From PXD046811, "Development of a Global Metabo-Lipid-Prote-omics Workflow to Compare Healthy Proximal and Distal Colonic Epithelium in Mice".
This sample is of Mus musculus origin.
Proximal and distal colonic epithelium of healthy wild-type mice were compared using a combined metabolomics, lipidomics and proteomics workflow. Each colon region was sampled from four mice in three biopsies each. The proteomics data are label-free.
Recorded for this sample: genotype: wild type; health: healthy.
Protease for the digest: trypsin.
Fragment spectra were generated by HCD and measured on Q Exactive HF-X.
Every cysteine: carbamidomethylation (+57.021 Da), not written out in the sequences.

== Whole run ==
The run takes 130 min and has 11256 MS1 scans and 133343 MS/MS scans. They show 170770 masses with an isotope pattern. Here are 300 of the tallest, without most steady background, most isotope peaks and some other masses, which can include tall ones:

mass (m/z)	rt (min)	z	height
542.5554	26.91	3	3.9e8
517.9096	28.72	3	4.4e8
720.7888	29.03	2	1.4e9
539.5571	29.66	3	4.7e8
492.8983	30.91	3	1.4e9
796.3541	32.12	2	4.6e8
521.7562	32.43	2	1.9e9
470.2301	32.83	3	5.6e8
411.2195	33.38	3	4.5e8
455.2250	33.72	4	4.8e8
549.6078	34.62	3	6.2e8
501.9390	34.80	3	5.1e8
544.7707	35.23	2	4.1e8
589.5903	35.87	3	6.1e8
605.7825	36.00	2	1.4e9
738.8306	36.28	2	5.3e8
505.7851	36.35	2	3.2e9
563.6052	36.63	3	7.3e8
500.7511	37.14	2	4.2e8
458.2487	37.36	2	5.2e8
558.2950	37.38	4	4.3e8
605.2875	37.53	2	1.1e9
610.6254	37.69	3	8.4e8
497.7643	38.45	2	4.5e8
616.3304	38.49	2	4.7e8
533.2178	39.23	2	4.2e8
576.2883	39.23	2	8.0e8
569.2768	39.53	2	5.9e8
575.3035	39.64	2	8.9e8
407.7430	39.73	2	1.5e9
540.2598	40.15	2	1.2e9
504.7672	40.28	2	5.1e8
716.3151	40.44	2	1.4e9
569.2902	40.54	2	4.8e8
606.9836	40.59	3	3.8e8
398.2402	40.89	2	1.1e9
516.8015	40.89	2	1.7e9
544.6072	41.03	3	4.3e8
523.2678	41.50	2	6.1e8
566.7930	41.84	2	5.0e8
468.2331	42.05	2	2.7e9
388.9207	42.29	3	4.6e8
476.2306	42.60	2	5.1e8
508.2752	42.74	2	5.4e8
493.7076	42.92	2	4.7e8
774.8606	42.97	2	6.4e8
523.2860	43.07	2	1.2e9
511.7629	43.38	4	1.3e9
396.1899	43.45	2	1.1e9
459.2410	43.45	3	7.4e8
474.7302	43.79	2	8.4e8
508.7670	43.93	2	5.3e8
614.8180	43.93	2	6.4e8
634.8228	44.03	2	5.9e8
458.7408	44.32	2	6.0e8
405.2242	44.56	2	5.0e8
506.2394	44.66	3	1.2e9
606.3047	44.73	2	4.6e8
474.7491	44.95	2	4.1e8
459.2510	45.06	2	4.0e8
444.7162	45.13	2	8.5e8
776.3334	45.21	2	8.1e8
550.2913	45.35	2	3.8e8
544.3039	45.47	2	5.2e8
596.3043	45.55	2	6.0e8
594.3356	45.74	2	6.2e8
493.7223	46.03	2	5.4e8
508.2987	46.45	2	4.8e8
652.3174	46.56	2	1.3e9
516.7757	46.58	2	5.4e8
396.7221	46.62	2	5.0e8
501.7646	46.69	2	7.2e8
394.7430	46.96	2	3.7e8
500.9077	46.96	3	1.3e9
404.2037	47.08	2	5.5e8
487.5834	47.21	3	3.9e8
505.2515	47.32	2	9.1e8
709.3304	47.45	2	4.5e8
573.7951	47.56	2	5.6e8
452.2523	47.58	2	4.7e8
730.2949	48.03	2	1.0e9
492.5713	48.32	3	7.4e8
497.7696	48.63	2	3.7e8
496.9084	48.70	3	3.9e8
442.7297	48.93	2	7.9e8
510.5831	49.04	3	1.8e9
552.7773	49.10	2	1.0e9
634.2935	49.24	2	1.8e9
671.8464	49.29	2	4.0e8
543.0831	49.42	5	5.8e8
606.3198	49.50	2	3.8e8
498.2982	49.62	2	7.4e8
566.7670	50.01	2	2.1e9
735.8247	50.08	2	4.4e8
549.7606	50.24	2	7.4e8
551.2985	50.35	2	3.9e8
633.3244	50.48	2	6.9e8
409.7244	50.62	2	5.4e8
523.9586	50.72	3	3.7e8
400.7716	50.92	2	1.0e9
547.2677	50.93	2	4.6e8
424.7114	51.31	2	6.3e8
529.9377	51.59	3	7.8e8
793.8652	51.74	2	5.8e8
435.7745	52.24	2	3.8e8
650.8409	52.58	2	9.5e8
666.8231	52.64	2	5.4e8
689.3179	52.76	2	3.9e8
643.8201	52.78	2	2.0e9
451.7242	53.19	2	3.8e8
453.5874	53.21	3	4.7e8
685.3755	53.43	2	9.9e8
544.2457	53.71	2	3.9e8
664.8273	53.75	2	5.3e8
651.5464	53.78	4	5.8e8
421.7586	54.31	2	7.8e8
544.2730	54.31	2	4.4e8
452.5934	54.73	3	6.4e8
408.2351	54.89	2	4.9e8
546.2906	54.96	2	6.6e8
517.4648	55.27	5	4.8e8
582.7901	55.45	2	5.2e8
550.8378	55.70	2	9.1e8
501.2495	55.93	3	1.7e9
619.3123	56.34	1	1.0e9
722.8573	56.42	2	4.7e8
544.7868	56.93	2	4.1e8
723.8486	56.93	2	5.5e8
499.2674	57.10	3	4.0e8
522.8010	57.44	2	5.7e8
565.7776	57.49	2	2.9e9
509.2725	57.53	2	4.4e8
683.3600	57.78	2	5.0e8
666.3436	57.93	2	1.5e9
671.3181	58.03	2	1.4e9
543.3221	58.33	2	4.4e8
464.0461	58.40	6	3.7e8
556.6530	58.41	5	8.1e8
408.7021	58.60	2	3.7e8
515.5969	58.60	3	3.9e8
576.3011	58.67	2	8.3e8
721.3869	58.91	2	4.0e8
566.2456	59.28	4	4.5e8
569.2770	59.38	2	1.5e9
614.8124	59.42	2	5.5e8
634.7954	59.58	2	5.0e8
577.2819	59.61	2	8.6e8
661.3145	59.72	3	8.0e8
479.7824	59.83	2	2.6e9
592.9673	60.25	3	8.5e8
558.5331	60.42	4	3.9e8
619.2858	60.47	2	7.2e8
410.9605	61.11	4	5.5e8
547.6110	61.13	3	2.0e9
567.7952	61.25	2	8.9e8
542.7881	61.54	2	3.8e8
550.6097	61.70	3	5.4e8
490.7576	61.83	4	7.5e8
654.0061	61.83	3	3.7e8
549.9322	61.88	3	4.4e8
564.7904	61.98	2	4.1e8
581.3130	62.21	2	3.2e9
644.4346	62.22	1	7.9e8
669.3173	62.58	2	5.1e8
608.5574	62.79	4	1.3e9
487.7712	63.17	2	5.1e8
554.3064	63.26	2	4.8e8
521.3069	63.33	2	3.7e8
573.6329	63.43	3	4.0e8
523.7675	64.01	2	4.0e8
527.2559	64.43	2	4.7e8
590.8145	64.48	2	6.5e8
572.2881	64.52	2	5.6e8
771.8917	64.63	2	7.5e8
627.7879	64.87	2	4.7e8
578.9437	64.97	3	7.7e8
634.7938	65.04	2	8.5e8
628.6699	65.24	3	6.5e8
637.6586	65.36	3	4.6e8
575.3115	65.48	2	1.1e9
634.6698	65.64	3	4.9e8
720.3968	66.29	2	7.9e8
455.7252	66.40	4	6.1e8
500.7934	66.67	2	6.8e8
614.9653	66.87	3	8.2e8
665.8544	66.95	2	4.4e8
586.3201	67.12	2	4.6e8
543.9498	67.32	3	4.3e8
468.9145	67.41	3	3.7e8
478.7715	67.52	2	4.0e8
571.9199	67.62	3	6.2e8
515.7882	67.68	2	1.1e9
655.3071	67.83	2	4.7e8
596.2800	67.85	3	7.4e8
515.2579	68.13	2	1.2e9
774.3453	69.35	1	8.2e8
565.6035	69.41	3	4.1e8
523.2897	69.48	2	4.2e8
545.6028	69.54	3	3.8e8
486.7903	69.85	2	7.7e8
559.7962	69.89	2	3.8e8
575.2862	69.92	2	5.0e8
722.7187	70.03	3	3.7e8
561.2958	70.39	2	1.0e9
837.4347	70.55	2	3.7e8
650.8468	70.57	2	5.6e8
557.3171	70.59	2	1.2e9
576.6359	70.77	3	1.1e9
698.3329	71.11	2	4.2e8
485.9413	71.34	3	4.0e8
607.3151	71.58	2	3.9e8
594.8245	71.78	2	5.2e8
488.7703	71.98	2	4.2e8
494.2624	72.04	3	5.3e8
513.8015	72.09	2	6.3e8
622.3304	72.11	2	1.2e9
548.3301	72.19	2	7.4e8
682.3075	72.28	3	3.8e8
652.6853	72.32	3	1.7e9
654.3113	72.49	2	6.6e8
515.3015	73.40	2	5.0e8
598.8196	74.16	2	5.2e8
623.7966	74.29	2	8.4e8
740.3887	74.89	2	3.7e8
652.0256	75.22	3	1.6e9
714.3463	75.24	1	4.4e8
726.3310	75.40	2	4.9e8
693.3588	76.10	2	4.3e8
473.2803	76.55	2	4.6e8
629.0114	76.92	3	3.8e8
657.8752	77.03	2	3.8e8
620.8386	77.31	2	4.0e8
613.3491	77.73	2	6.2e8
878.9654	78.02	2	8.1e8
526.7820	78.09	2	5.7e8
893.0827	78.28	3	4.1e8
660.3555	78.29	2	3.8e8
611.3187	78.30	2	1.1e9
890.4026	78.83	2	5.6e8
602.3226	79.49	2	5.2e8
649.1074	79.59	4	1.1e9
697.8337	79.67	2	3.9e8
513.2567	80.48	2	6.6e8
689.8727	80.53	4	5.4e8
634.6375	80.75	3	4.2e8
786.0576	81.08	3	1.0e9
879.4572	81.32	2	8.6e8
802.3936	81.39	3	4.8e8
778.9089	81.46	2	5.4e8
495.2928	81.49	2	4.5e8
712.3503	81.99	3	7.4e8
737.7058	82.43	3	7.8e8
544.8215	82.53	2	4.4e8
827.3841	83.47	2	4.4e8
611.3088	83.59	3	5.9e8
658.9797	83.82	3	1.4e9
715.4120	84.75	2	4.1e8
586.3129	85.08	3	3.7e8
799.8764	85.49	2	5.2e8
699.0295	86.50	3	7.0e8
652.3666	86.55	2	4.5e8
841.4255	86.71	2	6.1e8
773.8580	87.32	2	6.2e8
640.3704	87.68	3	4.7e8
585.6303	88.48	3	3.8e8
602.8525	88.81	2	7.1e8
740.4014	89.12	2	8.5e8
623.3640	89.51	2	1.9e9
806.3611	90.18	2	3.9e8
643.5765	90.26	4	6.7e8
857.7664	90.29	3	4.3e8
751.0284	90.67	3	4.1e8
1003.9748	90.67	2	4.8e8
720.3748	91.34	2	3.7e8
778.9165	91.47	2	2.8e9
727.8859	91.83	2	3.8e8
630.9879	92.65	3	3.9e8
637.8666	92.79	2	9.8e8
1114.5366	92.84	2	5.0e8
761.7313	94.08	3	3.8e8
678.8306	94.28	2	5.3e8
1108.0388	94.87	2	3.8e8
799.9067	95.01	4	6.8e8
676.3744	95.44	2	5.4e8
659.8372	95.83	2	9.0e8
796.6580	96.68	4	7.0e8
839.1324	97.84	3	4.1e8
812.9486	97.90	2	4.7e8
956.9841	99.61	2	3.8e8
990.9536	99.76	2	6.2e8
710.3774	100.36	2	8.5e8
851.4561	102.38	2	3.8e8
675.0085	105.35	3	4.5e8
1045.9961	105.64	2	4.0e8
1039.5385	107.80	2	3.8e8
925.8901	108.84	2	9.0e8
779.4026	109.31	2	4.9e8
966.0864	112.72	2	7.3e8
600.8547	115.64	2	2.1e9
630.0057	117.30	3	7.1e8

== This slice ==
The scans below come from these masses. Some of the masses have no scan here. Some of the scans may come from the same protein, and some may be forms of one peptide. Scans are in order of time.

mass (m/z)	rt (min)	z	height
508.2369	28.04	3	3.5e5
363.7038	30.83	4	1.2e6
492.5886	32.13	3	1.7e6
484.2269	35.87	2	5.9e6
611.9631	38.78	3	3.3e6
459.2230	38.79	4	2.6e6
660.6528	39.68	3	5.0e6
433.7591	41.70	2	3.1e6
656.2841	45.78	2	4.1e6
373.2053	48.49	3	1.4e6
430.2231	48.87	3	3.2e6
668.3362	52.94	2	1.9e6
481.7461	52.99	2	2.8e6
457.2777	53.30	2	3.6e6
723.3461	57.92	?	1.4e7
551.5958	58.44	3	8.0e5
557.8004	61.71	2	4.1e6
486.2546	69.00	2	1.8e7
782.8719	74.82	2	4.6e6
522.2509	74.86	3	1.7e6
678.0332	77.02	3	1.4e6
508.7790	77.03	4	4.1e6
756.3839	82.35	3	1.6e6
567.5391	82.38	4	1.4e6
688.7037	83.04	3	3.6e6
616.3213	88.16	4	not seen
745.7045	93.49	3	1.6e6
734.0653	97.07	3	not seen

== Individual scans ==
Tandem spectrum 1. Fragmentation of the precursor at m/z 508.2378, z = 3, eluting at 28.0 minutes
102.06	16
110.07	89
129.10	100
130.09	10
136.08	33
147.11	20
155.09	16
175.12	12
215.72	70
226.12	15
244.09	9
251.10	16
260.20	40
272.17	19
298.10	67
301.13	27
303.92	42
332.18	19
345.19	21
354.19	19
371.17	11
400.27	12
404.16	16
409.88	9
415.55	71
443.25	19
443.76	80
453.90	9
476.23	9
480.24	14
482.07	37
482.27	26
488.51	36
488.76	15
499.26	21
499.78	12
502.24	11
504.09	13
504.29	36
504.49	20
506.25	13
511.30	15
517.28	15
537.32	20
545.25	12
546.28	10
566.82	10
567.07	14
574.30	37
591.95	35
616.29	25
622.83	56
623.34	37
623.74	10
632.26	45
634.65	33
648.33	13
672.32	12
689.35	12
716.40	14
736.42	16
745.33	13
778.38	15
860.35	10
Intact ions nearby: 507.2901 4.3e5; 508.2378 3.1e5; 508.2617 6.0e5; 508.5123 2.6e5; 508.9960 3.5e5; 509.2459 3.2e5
Proposed peptide: CREVAEN[Deamidated]CKDIK
Confidence: 0.80
Protein: Isocitrate dehydrogenase [NAD] subunit alpha, mitochondrial (Idh3a, Q9D6R2), if the peptide is right
Interpreted peaks: 129.10 -> y1-H2O; 632.26 -> b10^2; 260.20 -> y2; 616.29 -> b5; 147.11 -> y1; 332.18 -> y5^2; 102.06 -> Imm-E; 778.38 -> y6; 745.33 -> b6; 545.25 -> b4; 623.74 -> b10-NH3^2; 860.35 -> b7; 130.09 -> y1-NH3

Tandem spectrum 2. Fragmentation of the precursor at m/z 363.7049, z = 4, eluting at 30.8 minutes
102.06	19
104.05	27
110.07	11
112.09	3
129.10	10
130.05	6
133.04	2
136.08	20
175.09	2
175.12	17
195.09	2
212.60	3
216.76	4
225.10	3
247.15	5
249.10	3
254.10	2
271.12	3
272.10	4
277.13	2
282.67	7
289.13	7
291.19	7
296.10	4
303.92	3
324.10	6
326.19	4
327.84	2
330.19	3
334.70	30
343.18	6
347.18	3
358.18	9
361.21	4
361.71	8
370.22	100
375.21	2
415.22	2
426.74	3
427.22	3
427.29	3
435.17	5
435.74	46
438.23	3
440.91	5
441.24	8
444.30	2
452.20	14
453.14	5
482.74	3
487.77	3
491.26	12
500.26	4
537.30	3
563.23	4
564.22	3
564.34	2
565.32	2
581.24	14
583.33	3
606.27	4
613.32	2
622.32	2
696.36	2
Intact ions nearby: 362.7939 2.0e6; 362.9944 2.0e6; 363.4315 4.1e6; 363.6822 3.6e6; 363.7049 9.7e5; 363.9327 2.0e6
Proposed peptide: IQHVVESVRQEK
Confidence: 0.90
Protein: Golgb1 protein (Golgb1, B2RWW2)
Interpreted peaks: 102.06 -> Imm-E; 110.07 -> Imm-H; 129.10 -> y1-H2O; 112.09 -> Imm-R-NH3; 537.30 -> y9^2; 487.77 -> y8^2; 438.23 -> y7^2

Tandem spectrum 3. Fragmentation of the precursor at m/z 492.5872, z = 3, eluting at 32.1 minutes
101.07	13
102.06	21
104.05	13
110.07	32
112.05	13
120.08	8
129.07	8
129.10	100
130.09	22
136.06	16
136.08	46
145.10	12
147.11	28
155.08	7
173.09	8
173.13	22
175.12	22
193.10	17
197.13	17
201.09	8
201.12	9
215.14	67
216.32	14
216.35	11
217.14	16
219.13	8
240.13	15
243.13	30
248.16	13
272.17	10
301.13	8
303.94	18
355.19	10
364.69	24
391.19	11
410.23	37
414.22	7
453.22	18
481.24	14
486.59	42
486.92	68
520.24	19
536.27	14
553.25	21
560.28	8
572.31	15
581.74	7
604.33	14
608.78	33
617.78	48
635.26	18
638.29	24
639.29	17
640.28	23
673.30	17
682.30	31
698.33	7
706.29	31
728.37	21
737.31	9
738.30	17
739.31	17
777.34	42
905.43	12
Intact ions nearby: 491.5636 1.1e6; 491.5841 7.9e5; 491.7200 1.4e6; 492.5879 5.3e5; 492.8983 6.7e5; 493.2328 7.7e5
Proposed peptide: QLYHDSKNELTK
Confidence: 0.90
Protein: Golgb1 protein (Golgb1, B2RWW2)
Interpreted peaks: 129.10 -> y1-H2O; 486.92 -> precursor-H2O^3 13C; 136.08 -> Imm-Y; 486.59 -> precursor-H2O^3; 410.23 -> y7^2; 110.07 -> Imm-H; 147.11 -> y1; 640.28 -> b5-NH3; 130.09 -> y1-NH3; 102.06 -> Imm-E; 639.29 -> b5-H2O; 536.27 -> y9^2; 604.33 -> y5; 248.16 -> y2; 101.07 -> a1
Probably co-isolated: LEEAEKAADESER/3 at m/z 492.90, with 175.12 -> y1; 243.13 -> b2; 391.19 -> y3; 520.24 -> y4; 635.26 -> y5; 706.29 -> y6; 777.34 -> y7; 905.43 -> y8

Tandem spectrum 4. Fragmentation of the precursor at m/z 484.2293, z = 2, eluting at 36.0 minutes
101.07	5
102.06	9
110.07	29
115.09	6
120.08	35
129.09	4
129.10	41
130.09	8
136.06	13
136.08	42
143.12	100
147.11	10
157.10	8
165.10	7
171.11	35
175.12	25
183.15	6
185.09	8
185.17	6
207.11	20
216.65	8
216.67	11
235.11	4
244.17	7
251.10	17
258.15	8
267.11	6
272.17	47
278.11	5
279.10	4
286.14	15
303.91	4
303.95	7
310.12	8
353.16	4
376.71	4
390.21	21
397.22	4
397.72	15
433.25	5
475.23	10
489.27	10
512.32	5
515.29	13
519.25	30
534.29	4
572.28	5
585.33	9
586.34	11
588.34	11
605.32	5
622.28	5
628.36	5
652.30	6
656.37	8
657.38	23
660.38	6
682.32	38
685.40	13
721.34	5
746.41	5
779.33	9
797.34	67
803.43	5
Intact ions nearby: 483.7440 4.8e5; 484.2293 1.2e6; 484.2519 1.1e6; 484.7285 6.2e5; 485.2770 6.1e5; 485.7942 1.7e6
Proposed peptide: GLDYESQR
Confidence: 0.99
Protein: Golgb1 protein (Golgb1, B2RWW2)
Interpreted peaks: 143.12 -> a2; 797.34 -> y6; 136.08 -> Imm-Y; 682.32 -> y5; 171.11 -> b2; 519.25 -> y4; 175.12 -> y1; 390.21 -> y3; 251.10 -> int. DY-CO; 286.14 -> b3; 475.23 -> precursor-H2O^2; 102.06 -> Imm-E; 779.33 -> y6-H2O; 258.15 -> a3; 101.07 -> Imm-Q; 279.10 -> int. DY

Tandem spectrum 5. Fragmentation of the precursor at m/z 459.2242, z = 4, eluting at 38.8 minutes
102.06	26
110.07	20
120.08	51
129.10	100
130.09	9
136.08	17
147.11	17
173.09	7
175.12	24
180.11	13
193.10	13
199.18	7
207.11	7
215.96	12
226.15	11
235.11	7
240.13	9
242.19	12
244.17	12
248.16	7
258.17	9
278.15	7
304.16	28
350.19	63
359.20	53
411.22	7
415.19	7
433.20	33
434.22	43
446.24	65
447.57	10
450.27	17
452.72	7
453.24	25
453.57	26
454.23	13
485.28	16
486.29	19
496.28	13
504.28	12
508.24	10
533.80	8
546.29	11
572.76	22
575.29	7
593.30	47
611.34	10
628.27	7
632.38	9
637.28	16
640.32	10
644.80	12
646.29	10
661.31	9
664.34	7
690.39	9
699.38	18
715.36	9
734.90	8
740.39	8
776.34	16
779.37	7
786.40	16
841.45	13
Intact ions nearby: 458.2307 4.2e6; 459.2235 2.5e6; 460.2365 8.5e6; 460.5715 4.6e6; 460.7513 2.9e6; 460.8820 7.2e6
Proposed peptide: LKETAEEEKDDLEER
Confidence: 0.99
Protein: Golgb1 protein (Golgb1, B2RWW2)
Interpreted peaks: 433.20 -> y3; 304.16 -> y2; 102.06 -> Imm-E; 175.12 -> y1; 572.76 -> y9-H2O^2; 637.28 -> y10-H2O^2; 776.34 -> y6; 242.19 -> b2; 644.80 -> b11^2; 546.29 -> y4; 508.24 -> y8-H2O^2; 646.29 -> y10^2; 661.31 -> y5; 452.72 -> y7^2; 415.19 -> y3-H2O

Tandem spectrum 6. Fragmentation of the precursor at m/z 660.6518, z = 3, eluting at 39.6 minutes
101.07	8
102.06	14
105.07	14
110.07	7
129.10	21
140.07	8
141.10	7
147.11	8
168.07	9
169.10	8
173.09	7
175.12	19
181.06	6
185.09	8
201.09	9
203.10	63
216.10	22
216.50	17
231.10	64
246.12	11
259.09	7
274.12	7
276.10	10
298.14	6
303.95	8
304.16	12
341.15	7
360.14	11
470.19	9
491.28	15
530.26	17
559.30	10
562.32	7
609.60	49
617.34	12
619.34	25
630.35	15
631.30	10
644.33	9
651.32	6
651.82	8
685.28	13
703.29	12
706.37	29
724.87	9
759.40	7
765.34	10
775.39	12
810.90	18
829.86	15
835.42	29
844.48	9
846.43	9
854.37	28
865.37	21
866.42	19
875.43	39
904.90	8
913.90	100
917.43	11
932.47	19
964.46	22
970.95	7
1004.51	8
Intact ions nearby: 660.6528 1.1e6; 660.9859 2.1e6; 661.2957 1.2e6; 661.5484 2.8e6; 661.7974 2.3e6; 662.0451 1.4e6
Proposed peptide: TEEATKEQVEESGAGSSLK
Confidence: 0.99
Protein: Golgb1 protein (Golgb1, B2RWW2)
Interpreted peaks: 231.10 -> b2; 203.10 -> a2; 875.43 -> y17^2; 706.37 -> y8; 835.42 -> y9; 619.34 -> y7; 964.46 -> y10; 129.10 -> y1-H2O; 866.42 -> y17-H2O^2; 810.90 -> y16^2; 491.28 -> y5; 102.06 -> Imm-E; 775.39 -> y15^2; 917.43 -> b8; 360.14 -> b3; 765.34 -> b15-NH3^2; 724.87 -> y14^2; 147.11 -> y1; 651.82 -> y13-H2O^2; 101.07 -> Imm-Q; 562.32 -> y6
Probably co-isolated: SQEGTAEIPAECQEEHSKTPEER/4 at m/z 661.30, with 175.12 -> y1; 216.10 -> b2; 304.16 -> y2; 530.26 -> y4; 631.30 -> y5; 703.29 -> b7; 759.40 -> y6; 846.43 -> y7

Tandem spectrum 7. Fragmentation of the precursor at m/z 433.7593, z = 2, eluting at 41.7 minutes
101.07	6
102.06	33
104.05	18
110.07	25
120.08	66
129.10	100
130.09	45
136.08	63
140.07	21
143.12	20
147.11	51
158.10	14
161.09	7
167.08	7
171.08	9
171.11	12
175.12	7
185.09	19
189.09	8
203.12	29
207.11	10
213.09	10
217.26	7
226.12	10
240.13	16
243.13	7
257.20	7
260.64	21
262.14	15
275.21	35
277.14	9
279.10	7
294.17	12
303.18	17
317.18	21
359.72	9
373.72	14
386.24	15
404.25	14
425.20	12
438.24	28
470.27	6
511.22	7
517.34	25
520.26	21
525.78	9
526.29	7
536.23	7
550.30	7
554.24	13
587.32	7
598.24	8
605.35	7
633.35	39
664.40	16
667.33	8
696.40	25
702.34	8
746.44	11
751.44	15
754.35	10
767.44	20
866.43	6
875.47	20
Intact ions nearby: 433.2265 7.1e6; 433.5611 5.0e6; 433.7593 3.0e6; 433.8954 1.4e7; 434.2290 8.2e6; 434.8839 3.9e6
Proposed peptide: VAGLEHLK
Confidence: 0.95
Protein: Golgb1 protein (Golgb1, B2RWW2)
Interpreted peaks: 129.10 -> y1-H2O; 147.11 -> y1; 130.09 -> y1-NH3; 102.06 -> Imm-E; 110.07 -> Imm-H; 696.40 -> y6; 767.44 -> y7; 143.12 -> a2; 171.11 -> b2; 470.27 -> b5
Probably co-isolated: HRPELIEYDK/3 at m/z 433.89, with 262.14 -> y2; 294.17 -> b2; 425.20 -> y3; 520.26 -> b4; 554.24 -> y4; 633.35 -> b5; 667.33 -> y5; 875.47 -> b7

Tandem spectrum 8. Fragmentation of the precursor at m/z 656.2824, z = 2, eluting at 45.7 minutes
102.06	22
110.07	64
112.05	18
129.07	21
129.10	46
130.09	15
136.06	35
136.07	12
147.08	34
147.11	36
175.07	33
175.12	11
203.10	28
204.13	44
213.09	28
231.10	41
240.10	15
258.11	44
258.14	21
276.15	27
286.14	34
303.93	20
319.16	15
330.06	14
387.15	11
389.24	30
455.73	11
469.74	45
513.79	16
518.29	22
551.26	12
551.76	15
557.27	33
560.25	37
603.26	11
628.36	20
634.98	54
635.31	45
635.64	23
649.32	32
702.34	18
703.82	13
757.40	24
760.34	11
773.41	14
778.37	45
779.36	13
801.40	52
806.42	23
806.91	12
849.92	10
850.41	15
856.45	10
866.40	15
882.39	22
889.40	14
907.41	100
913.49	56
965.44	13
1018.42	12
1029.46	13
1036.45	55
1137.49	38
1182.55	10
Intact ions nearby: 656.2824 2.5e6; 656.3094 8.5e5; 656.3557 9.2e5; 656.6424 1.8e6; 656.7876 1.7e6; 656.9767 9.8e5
Proposed peptide: SSTEEEMEIEK
Confidence: 0.99
Protein: Golgb1 protein (Golgb1, B2RWW2)
Interpreted peaks: 907.41 -> y7; 1036.45 -> y8; 129.10 -> y1-H2O; 778.37 -> y6; 258.11 -> b3-H2O; 1137.49 -> y9; 560.25 -> y9-H2O^2; 147.11 -> y1; 147.08 -> a2; 175.07 -> b2; 649.32 -> y5; 389.24 -> y3; 276.15 -> y2; 518.29 -> y4; 102.06 -> Imm-E; 258.14 -> y2-H2O; 130.09 -> y1-NH3; 889.40 -> y7-H2O; 387.15 -> b4-H2O
Probably co-isolated: RGQTCVVHYTGM[Oxidation]LEDGK/3 at m/z 656.31, with 204.13 -> y2; 319.16 -> y3; 702.34 -> b6; 801.40 -> b7; 1029.46 -> y9

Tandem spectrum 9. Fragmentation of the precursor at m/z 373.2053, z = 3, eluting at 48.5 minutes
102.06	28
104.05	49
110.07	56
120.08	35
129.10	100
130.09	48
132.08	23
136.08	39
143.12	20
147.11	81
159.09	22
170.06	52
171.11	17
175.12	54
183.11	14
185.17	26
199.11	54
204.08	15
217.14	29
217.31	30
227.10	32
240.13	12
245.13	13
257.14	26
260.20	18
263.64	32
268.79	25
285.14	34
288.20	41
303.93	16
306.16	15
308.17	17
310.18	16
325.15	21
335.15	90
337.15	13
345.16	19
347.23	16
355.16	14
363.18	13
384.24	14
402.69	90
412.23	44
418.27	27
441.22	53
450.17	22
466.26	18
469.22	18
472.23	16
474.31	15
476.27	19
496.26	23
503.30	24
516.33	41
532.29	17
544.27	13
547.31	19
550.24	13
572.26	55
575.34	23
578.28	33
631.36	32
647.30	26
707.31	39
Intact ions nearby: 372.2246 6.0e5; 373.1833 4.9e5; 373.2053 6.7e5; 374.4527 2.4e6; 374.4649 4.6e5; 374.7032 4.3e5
Proposed peptide: WREVEASLK
Confidence: 0.90
Protein: Golgb1 protein (Golgb1, B2RWW2)
Interpreted peaks: 129.10 -> y1-H2O; 147.11 -> y1; 130.09 -> y1-NH3; 102.06 -> Imm-E; 418.27 -> y4; 159.09 -> Imm-W; 547.31 -> y5; 260.20 -> y2; 466.26 -> y8^2; 472.23 -> b3; 347.23 -> y3
Probably co-isolated: HFVGMLPEKDCR/4 at m/z 372.93, with 175.12 -> y1; 285.14 -> b2; 335.15 -> y2; 441.22 -> b4; 572.26 -> b5; 578.28 -> y4; 707.31 -> y5

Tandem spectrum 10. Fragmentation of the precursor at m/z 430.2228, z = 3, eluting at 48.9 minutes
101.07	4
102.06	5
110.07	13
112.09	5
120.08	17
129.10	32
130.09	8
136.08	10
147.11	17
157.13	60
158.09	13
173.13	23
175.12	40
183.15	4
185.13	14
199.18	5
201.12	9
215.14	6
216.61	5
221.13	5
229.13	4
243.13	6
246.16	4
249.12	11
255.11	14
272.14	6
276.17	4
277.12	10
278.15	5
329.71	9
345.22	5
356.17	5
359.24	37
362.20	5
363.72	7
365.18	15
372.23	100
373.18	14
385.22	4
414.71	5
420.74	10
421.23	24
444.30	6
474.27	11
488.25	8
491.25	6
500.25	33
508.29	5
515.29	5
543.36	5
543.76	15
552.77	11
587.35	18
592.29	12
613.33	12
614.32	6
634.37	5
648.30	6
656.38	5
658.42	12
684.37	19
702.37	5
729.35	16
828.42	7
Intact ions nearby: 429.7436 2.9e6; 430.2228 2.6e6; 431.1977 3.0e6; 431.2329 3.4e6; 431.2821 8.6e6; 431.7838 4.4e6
Proposed peptide: ALEFVHTESQK
Confidence: 0.99
Protein: Golgb1 protein (Golgb1, B2RWW2)
Interpreted peaks: 157.13 -> a2; 129.10 -> y1-H2O; 120.08 -> Imm-F; 147.11 -> y1; 729.35 -> y6; 365.18 -> y6^2; 543.76 -> y9-H2O^2; 185.13 -> b2; 110.07 -> Imm-H; 592.29 -> y5; 552.77 -> y9^2; 130.09 -> y1-NH3; 488.25 -> y8^2; 828.42 -> y7; 491.25 -> y4; 102.06 -> Imm-E; 414.71 -> y7^2; 356.17 -> y6-H2O^2; 362.20 -> y3; 101.07 -> Imm-Q

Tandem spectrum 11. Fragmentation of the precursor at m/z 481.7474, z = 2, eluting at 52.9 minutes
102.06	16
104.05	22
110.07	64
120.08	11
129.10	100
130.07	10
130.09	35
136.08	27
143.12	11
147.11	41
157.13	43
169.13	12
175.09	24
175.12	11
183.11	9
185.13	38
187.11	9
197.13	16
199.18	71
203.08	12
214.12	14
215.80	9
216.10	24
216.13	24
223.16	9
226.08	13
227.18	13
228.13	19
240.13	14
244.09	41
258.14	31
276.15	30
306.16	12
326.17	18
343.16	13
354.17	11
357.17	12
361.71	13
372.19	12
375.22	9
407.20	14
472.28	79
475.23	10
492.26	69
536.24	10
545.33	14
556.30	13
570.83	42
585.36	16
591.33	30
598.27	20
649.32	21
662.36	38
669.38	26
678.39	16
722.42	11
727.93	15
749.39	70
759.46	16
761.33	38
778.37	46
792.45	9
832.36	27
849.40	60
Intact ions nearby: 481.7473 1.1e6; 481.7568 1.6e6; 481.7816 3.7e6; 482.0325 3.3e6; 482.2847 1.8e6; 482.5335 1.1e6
Proposed peptide: IAELEMEK
Confidence: 0.99
Protein: Golgb1 protein (Golgb1, B2RWW2)
Interpreted peaks: 129.10 -> y1-H2O; 849.40 -> y7; 778.37 -> y6; 157.13 -> a2; 147.11 -> y1; 185.13 -> b2; 761.33 -> y6-NH3; 130.09 -> y1-NH3; 258.14 -> y2-H2O; 276.15 -> y2; 832.36 -> y7-NH3; 104.05 -> Imm-M; 649.32 -> y5; 102.06 -> Imm-E; 407.20 -> y3; 556.30 -> b5; 536.24 -> y4

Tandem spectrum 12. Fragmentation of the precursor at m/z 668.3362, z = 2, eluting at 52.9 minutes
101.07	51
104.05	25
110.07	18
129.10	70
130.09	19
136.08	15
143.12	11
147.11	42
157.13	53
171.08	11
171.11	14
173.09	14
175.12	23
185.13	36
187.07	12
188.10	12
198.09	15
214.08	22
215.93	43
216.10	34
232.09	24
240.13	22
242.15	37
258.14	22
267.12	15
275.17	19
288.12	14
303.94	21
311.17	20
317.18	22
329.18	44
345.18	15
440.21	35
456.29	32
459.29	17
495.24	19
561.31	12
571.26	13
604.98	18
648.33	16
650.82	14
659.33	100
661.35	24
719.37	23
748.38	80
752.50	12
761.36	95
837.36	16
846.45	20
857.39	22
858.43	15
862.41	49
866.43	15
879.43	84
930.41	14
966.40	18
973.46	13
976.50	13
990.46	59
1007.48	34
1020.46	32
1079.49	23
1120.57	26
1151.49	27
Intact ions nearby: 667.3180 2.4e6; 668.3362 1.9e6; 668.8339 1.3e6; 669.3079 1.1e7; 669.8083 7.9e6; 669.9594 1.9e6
Proposed peptide: QSLQMSSDALQK
Confidence: 0.99
Protein: Golgb1 protein (Golgb1, B2RWW2)
Interpreted peaks: 659.33 -> precursor-H2O^2; 879.43 -> y8; 748.38 -> y7; 129.10 -> y1-H2O; 990.46 -> y9-NH3; 157.13 -> int. AL-CO; 101.07 -> a1; 329.18 -> b3; 147.11 -> y1; 242.15 -> int. LQ; 185.13 -> int. AL; 440.21 -> y8^2; 216.10 -> b2; 1007.48 -> y9; 1120.57 -> y10; 104.05 -> Imm-M; 661.35 -> y6; 258.14 -> y2-NH3; 311.17 -> b3-H2O; 130.09 -> y1-NH3; 495.24 -> y9-H2O^2; 275.17 -> y2; 459.29 -> y4; 198.09 -> b2-H2O; 571.26 -> b5-NH3; 187.07 -> int. DA; 188.10 -> a2

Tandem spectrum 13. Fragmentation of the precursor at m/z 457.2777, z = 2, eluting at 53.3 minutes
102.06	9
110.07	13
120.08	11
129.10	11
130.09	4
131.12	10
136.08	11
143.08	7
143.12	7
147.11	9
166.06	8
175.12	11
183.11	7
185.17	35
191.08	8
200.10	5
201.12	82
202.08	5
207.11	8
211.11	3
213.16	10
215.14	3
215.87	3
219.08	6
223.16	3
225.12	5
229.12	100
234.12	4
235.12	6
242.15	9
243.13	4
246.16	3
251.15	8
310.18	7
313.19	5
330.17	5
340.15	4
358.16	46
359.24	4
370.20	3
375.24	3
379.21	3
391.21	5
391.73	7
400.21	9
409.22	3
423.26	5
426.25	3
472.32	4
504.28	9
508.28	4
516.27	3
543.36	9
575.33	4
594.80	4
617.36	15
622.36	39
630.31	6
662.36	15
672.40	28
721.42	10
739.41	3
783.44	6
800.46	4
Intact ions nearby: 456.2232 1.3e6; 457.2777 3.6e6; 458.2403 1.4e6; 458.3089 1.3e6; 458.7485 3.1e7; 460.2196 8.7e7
Proposed peptide: LQEALIAR
Confidence: 0.90
Protein: Golgb1 protein (Golgb1, B2RWW2)
Interpreted peaks: 672.40 -> y6; 175.12 -> y1; 721.42 -> b7-H2O; 102.06 -> Imm-E; 242.15 -> b2; 543.36 -> y5; 391.73 -> y7-H2O^2; 783.44 -> y7-NH3; 225.12 -> b2-NH3; 800.46 -> y7; 359.24 -> y3; 472.32 -> y4; 246.16 -> y2

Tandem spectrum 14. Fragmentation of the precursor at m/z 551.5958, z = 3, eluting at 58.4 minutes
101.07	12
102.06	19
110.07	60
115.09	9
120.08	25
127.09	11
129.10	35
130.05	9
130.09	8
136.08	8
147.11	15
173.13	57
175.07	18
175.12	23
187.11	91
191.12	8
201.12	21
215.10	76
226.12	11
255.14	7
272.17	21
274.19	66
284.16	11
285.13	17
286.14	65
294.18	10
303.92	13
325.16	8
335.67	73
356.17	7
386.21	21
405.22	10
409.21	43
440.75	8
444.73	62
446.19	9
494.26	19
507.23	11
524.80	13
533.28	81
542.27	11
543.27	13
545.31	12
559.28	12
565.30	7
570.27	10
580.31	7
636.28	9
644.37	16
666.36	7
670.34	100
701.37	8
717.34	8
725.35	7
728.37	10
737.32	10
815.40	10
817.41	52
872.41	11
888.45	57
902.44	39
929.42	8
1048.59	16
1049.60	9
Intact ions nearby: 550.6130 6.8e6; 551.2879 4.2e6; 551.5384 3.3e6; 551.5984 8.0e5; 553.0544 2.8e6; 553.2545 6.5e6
Proposed peptide: KCSEVAQLTEGMSGR
Confidence: 0.90
Protein: ATPase family AAA domain-containing protein 3A (Atad3a, Q925I1)
Interpreted peaks: 175.12 -> y1; 102.06 -> Imm-E; 101.07 -> Imm-Q; 507.23 -> y5; 737.32 -> y7; 636.28 -> y6

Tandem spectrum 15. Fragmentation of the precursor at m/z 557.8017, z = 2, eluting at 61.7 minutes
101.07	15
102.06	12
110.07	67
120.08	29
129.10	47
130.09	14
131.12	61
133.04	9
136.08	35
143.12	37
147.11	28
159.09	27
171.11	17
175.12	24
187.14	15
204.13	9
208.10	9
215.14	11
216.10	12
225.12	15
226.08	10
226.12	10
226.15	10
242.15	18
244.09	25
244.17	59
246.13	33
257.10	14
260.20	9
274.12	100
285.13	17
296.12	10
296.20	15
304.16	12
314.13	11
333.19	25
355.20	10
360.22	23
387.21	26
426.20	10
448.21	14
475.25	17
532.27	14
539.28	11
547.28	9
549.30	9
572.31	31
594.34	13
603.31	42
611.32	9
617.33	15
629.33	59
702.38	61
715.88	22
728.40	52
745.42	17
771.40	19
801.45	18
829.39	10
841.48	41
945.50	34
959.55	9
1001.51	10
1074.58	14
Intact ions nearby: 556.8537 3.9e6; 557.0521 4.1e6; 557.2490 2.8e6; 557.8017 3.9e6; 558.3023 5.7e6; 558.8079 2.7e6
Proposed peptide: ICIVGPN[Deamidated]GVGK
Confidence: 0.99
Protein: ATP-binding cassette sub-family F member 1 (Abcf1, Q6P542)
Interpreted peaks: 274.12 -> b2; 629.33 -> y7; 728.40 -> y8; 129.10 -> y1-H2O; 841.48 -> y9; 246.13 -> a2; 572.31 -> y6; 147.11 -> y1; 387.21 -> b3; 360.22 -> y4; 475.25 -> y5; 130.09 -> y1-NH3; 1001.51 -> y10; 426.20 -> int. PN[Deamidated]GVG; 133.04 -> Imm-C(cam); 204.13 -> y2

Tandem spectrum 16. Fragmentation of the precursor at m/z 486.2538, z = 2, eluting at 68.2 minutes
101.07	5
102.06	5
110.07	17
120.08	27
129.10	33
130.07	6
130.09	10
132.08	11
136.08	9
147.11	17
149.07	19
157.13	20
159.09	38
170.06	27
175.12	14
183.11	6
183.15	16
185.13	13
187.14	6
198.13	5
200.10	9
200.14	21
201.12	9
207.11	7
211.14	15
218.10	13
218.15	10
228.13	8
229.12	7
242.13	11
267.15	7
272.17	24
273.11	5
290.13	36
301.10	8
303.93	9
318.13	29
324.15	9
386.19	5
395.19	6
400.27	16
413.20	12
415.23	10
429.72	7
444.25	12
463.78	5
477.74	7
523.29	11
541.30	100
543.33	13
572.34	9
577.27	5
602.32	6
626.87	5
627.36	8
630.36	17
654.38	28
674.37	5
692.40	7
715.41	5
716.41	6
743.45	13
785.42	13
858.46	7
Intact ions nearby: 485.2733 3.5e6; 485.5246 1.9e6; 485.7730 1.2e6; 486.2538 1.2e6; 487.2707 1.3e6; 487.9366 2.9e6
Proposed peptide: WMIPPEAK
Confidence: 0.99
Protein: Isocitrate dehydrogenase [NAD] subunit alpha, mitochondrial (Idh3a, Q9D6R2)
Interpreted peaks: 541.30 -> y5; 159.09 -> Imm-W; 290.13 -> a2; 129.10 -> y1-H2O; 318.13 -> b2; 654.38 -> y6; 200.14 -> y2-H2O; 147.11 -> y1; 785.42 -> y7; 413.20 -> b3-H2O; 444.25 -> y4; 523.29 -> y5-H2O; 218.15 -> y2; 130.09 -> y1-NH3; 324.15 -> int. PPE; 201.12 -> y2-NH3; 477.74 -> precursor-NH3^2; 395.19 -> int. PPEA; 102.06 -> Imm-E

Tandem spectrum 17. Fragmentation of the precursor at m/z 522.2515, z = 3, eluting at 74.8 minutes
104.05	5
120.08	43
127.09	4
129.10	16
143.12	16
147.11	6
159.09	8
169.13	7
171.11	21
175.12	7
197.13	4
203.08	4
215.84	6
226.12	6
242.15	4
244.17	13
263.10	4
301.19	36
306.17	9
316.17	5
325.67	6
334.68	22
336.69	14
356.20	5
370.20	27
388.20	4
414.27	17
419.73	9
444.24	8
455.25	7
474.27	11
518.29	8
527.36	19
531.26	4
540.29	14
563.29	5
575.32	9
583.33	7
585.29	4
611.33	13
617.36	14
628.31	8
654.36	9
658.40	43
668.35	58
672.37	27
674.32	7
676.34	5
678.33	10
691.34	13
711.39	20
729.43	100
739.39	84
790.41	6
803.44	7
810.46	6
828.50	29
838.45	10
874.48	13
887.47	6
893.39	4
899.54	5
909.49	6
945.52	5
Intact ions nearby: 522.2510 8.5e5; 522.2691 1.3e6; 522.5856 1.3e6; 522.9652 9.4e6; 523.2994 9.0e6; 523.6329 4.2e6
Proposed peptide: DKWSNFDPTGLER
Confidence: 0.90
Protein: ATPase family AAA domain-containing protein 3A (Atad3a, Q925I1)
Interpreted peaks: 120.08 -> Imm-F; 672.37 -> y6; 336.69 -> y6^2; 474.27 -> y4; 575.32 -> y5; 654.36 -> y6-H2O; 159.09 -> Imm-W; 175.12 -> y1; 226.12 -> b2-H2O; 893.39 -> b7
Probably co-isolated: CKELFPVQMEGVK/3 at m/z 522.27, with 147.11 -> y1; 531.26 -> b4; 563.29 -> y5; 678.33 -> b5; 691.34 -> y6; 790.41 -> y7; 887.47 -> y8

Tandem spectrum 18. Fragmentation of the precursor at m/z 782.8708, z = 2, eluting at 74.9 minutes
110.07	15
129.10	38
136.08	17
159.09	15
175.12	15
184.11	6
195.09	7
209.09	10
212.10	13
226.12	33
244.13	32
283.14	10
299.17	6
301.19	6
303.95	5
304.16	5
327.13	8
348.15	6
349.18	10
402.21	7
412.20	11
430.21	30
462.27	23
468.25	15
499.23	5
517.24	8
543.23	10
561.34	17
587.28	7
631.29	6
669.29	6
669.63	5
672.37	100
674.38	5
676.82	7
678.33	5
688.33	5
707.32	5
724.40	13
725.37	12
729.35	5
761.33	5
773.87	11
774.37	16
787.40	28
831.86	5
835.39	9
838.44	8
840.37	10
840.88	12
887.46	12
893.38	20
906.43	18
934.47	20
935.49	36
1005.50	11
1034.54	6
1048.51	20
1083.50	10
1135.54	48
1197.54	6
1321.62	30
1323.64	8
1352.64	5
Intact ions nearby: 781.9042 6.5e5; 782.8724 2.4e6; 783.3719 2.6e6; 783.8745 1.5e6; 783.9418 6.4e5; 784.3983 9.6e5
Same neutral mass as scan 17, at another charge and at about the same time. Shared peaks include that scan's b7, y1 and y6.
Proposed peptide: DKWSNFDPTGLER
Confidence: 0.99
Protein: ATPase family AAA domain-containing protein 3A (Atad3a, Q925I1)
Interpreted peaks: 672.37 -> y6; 1135.54 -> y10; 226.12 -> b2-H2O; 244.13 -> b2; 430.21 -> b3; 1321.62 -> y11; 787.40 -> y7; 934.47 -> y8; 893.38 -> b7; 1048.51 -> y9; 774.37 -> precursor-NH3^2; 175.12 -> y1; 159.09 -> Imm-W; 725.37 -> y12^2; 773.87 -> precursor-H2O^2; 412.20 -> b3-H2O; 517.24 -> b4; 402.21 -> a3; 631.29 -> b5; 304.16 -> y2; 761.33 -> b6-NH3; 499.23 -> b4-H2O

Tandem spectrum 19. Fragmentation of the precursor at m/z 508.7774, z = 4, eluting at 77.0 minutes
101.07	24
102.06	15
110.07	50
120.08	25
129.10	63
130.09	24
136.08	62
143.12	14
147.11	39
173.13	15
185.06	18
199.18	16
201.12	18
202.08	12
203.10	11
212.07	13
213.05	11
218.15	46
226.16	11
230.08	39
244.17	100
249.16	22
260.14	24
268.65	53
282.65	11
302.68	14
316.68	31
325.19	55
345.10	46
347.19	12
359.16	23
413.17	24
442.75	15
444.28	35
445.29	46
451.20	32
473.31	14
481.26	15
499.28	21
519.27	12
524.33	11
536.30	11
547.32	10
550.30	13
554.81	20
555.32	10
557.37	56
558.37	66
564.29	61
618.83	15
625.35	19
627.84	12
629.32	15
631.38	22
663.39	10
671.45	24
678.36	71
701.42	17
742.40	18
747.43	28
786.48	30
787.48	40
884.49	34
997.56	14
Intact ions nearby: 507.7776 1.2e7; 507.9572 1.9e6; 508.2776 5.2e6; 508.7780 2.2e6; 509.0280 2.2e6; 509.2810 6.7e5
Proposed peptide: AQHNLLTEQIHSLSIEAK
Confidence: 0.99
Protein: Golgb1 protein (Golgb1, B2RWW2)
Interpreted peaks: 678.36 -> y12^2; 129.10 -> y1-H2O; 564.29 -> b5; 110.07 -> Imm-H; 218.15 -> y2; 147.11 -> y1; 884.49 -> y8; 451.20 -> b4; 747.43 -> y7; 130.09 -> y1-NH3; 101.07 -> Imm-Q; 359.16 -> int. TEQ; 499.28 -> y9^2; 554.81 -> y10-NH3^2; 201.12 -> y2-NH3; 618.83 -> y11-H2O^2; 442.75 -> y8^2; 102.06 -> Imm-E; 997.56 -> y9; 347.19 -> y3; 627.84 -> y11^2; 282.65 -> b5^2

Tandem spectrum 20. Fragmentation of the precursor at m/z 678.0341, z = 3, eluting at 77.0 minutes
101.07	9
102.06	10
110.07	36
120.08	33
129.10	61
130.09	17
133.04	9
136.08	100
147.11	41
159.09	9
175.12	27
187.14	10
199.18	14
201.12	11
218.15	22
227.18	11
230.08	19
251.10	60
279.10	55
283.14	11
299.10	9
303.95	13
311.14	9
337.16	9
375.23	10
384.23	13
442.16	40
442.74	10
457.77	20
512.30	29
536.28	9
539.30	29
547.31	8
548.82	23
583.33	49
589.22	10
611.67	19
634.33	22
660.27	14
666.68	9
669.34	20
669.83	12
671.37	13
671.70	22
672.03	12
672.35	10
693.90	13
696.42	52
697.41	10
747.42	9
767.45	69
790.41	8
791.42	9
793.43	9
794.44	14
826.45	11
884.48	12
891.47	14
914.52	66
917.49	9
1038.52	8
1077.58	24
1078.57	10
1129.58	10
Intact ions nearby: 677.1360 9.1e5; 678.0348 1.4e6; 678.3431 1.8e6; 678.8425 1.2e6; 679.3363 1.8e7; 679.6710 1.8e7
The same neutral mass as scan 19, in a different charge state and at about the same time. The peaks in common include that scan's y1, y2, y7, y8 and y8^2.
Proposed peptide: AQHNLLTEQIHSLSIEAK
Confidence: 0.90
Protein: Golgb1 protein (Golgb1, B2RWW2)
Interpreted peaks: 129.10 -> y1-H2O; 147.11 -> y1; 110.07 -> Imm-H; 634.33 -> b11-H2O^2; 218.15 -> y2; 130.09 -> y1-NH3; 884.48 -> y8; 672.03 -> precursor-H2O^3; 201.12 -> y2-NH3; 672.35 -> precursor-NH3^3; 102.06 -> Imm-E; 442.74 -> y8^2; 747.42 -> y7; 101.07 -> Imm-Q; 337.16 -> b3; 547.31 -> y5

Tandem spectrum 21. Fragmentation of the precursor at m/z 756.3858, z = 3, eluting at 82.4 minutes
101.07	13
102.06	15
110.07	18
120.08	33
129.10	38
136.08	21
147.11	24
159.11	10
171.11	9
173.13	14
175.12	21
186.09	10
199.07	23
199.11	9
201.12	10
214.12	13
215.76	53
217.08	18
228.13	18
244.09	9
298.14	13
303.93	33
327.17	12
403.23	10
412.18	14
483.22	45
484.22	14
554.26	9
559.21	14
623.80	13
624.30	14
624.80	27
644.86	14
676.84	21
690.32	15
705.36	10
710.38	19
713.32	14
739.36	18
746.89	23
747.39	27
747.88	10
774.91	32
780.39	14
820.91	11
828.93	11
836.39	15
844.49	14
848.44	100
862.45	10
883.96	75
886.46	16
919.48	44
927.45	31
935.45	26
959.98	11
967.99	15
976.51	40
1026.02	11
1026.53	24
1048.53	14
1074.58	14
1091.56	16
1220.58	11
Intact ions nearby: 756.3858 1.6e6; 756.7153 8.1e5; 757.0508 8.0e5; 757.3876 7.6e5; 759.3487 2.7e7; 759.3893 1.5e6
Proposed peptide: ESVNAAFEMTLTEGNKLEKR
Confidence: 0.99
Protein: Enoyl-CoA hydratase, mitochondrial (Echs1, Q8BH95)
Interpreted peaks: 848.44 -> y14^2; 883.96 -> y15^2; 483.22 -> b5-H2O; 919.48 -> y16^2; 976.51 -> y17^2; 120.08 -> Imm-F; 774.91 -> y13^2; 199.07 -> b2-H2O; 175.12 -> y1; 710.38 -> y12^2; 217.08 -> b2; 102.06 -> a1; 967.99 -> y17-NH3^2; 412.18 -> b4-H2O; 644.86 -> y11^2; 1074.58 -> y9; 844.49 -> y7; 298.14 -> b3-H2O; 214.12 -> int. VN; 1026.02 -> y18^2; 186.09 -> int. NA; 554.26 -> b6-H2O

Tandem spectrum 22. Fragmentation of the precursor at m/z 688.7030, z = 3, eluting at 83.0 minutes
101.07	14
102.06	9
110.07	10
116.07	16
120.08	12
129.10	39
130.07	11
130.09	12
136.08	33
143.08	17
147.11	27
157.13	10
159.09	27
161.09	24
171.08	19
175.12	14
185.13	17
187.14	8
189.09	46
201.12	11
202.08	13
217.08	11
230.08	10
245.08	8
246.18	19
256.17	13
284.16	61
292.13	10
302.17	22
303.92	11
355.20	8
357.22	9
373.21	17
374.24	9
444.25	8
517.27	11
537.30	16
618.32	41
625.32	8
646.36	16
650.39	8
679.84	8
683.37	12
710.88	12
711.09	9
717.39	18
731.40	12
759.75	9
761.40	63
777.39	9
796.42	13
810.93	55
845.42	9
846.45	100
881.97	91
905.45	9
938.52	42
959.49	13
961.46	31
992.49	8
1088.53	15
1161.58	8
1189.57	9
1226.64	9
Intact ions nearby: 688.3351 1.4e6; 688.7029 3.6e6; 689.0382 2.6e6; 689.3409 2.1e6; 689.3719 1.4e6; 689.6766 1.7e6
Proposed peptide: STLAAVTEERDQLLYQVK
Confidence: 0.99
Protein: Golgb1 protein (Golgb1, B2RWW2)
Interpreted peaks: 846.45 -> y14^2; 881.97 -> y15^2; 761.40 -> y12^2; 284.16 -> b3-H2O; 810.93 -> y13^2; 189.09 -> b2; 938.52 -> y16^2; 129.10 -> y1-H2O; 136.08 -> Imm-Y; 147.11 -> y1; 161.09 -> a2; 302.17 -> b3; 246.18 -> y2; 171.08 -> b2-H2O; 373.21 -> b4; 143.08 -> int. AA; 185.13 -> int. LA; 537.30 -> y4; 646.36 -> y10^2; 101.07 -> Imm-Q; 959.49 -> b17^2; 256.17 -> int. LAA; 130.09 -> y1-NH3; 710.88 -> y11^2; 201.12 -> int. VT; 157.13 -> int. LA-CO; 292.13 -> int. YQ; 102.06 -> Imm-E; 357.22 -> y3-NH3; 374.24 -> y3; 355.20 -> b4-H2O; 650.39 -> y5
Probably co-isolated: SNPVHEIQSLDEVTNLDR/3 at m/z 689.34, with 175.12 -> y1; 202.08 -> b2; 517.27 -> y4; 618.32 -> y5; 717.39 -> y6; 777.39 -> b7; 905.45 -> b8; 961.46 -> y8; 1161.58 -> y10

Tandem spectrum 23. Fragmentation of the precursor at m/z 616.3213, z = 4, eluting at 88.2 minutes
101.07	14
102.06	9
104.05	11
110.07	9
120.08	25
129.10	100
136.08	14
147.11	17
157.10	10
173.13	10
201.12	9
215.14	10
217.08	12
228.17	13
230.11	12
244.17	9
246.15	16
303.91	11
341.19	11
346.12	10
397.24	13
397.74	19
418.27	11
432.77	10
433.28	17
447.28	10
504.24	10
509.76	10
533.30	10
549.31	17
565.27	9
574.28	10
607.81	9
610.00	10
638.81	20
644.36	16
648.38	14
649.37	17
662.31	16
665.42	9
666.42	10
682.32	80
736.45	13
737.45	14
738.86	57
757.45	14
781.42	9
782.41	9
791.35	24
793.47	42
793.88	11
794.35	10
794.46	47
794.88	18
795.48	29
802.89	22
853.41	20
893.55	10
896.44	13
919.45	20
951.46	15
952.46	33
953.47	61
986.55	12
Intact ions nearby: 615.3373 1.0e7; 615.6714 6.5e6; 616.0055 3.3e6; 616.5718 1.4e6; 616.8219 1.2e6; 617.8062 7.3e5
Proposed peptide: VKEISSLTQLSEEVKESAEEAR
Confidence: 0.99
Protein: Golgb1 protein (Golgb1, B2RWW2)
Interpreted peaks: 682.32 -> y12^2; 953.47 -> y17^2; 738.86 -> y13^2; 791.35 -> y7; 802.89 -> y14^2; 919.45 -> y8; 853.41 -> y15^2; 638.81 -> y11^2; 662.31 -> y6; 644.36 -> b6; 246.15 -> y2; 757.45 -> b7; 101.07 -> Imm-Q; 228.17 -> b2; 986.55 -> b9; 793.88 -> y14-H2O^2; 574.28 -> y10^2; 346.12 -> int. SEE; 509.76 -> y9^2; 504.24 -> y4; 102.06 -> Imm-E; 565.27 -> y10-H2O^2
Probably co-isolated: LNRLPAAGVGDMVMATVK/3 at m/z 615.00, with 147.11 -> y1; 418.27 -> y4; 549.31 -> y5; 648.38 -> y6; 793.47 -> b8; 951.46 -> y9

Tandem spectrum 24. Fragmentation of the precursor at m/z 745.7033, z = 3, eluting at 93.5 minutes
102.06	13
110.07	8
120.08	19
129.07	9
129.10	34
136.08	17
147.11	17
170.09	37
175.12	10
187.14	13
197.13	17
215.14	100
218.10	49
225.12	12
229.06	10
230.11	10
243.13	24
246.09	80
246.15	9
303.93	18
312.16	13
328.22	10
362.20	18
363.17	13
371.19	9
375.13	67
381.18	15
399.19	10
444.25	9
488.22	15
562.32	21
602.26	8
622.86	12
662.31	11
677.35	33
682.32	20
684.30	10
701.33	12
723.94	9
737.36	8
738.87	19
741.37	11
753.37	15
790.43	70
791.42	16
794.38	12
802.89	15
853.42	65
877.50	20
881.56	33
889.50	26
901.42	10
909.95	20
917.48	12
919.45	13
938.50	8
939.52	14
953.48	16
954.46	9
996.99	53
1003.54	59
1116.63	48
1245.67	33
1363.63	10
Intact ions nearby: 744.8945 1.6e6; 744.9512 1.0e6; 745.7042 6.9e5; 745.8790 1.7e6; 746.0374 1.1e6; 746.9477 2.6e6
Compared with scan 23, this peptide measures about 227.17 Da lighter. Shared peaks include that scan's y2, y6, y8, y12^2, y13^2, y14^2, y15^2 and y17^2.
Proposed peptide: EISSLTQLSEEVKESAEEAR
Confidence: 0.99
Protein: Golgb1 protein (Golgb1, B2RWW2)
Interpreted peaks: 215.14 -> a2; 853.42 -> y15^2; 996.99 -> y18^2; 243.13 -> b2; 682.32 -> y12^2; 909.95 -> y16^2; 738.87 -> y13^2; 953.48 -> y17^2; 802.89 -> y14^2; 919.45 -> y8; 102.06 -> a1; 312.16 -> b3-H2O; 225.12 -> b2-H2O; 794.38 -> y14-NH3^2; 741.37 -> b7-H2O; 662.31 -> y6; 1363.63 -> y12; 901.42 -> y8-H2O; 399.19 -> b4-H2O; 175.12 -> y1; 246.15 -> y2
Probably co-isolated: NMELNVLDSLNTK/2 at m/z 745.88, with 147.11 -> y1; 246.09 -> b2; 362.20 -> y3; 375.13 -> b3; 488.22 -> b4; 562.32 -> y5; 602.26 -> b5; 677.35 -> y6; 701.33 -> b6; 790.43 -> y7; 889.50 -> y8; 1003.54 -> y9; 1116.63 -> y10; 1245.67 -> y11

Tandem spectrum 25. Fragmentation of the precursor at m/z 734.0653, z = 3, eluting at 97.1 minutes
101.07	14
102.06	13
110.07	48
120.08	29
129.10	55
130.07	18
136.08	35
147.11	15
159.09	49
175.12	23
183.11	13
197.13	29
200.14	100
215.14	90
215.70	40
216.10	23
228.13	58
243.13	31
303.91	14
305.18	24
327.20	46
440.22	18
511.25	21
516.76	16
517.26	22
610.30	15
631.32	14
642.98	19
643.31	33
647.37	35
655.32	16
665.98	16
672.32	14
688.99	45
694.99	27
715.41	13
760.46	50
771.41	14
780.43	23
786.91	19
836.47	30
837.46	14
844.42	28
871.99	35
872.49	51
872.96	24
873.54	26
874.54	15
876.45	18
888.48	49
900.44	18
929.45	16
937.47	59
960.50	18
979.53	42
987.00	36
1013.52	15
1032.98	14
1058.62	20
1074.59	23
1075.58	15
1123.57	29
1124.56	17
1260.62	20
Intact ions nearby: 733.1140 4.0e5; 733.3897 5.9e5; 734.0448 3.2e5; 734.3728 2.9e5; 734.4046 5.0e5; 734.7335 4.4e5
Proposed peptide: ELSQALENEKNALLTQISAK
Confidence: 0.99
Protein: Golgb1 protein (Golgb1, B2RWW2)
Interpreted peaks: 200.14 -> y2-H2O; 215.14 -> a2; 129.10 -> y1-H2O; 872.49 -> y16^2 13C; 760.46 -> y7; 979.53 -> y18^2; 871.99 -> y16^2; 647.37 -> y6; 243.13 -> b2; 836.47 -> y15^2; 873.54 -> y8; 305.18 -> y3; 511.25 -> b5-H2O; 1058.62 -> y10; 440.22 -> b4-H2O; 1124.56 -> b10-H2O; 655.32 -> b12-H2O^2; 147.11 -> y1; 101.07 -> Imm-Q; 771.41 -> y14-NH3^2; 715.41 -> y13^2; 102.06 -> a1

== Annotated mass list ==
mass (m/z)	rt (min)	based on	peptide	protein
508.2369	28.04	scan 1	CREVAEN[Deamidated]CKDIK (uncertain)	Idh3a, if the peptide is right
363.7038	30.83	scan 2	IQHVVESVRQEK	Golgb1
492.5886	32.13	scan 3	QLYHDSKNELTK	Golgb1
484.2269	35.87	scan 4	GLDYESQR	Golgb1
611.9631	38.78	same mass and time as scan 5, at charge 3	LKETAEEEKDDLEER	Golgb1
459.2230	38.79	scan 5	LKETAEEEKDDLEER	Golgb1
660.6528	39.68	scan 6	TEEATKEQVEESGAGSSLK	Golgb1
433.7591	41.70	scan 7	VAGLEHLK	Golgb1
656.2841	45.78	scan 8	SSTEEEMEIEK	Golgb1
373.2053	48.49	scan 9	WREVEASLK	Golgb1
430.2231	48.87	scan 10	ALEFVHTESQK	Golgb1
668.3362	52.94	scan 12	QSLQMSSDALQK	Golgb1
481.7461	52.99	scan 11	IAELEMEK	Golgb1
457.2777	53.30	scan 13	LQEALIAR	Golgb1
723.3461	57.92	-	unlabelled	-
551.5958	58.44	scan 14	KCSEVAQLTEGMSGR	Atad3a
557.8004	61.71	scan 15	ICIVGPN[Deamidated]GVGK	Abcf1
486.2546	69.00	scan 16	WMIPPEAK	Idh3a
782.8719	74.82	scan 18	DKWSNFDPTGLER	Atad3a
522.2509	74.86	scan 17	DKWSNFDPTGLER	Atad3a
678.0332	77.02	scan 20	AQHNLLTEQIHSLSIEAK	Golgb1
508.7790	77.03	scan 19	AQHNLLTEQIHSLSIEAK	Golgb1
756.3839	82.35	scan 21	ESVNAAFEMTLTEGNKLEKR	Echs1
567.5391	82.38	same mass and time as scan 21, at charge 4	ESVNAAFEMTLTEGNKLEKR	Echs1
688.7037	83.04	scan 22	STLAAVTEERDQLLYQVK	Golgb1
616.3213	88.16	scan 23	VKEISSLTQLSEEVKESAEEAR	Golgb1
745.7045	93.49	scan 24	EISSLTQLSEEVKESAEEAR	Golgb1
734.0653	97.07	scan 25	ELSQALENEKNALLTQISAK	Golgb1

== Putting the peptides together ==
- Scans 2, 3, 4, 5, 6, 7, 8, 9, 10, 11, 12, 13, 19, 20, 22, 23, 24 and 25: 17 peptides of Golgb1 protein (Golgb1, B2RWW2). These scans cover residues 140-150, 716-755, 782-807, 942-960, 1049-1057, 1174-1181, 1370-1377, 1621-1632, 1837-1844, 1849-1868, 1899-1913, 2032-2042, 2286-2297 and 2572-2583 of its 3238 residues.
- Scans 14, 17 and 18: 2 peptides of ATPase family AAA domain-containing protein 3A (Atad3a, Q925I1). These scans cover residues 44-56 and 513-527 of its 591 residues.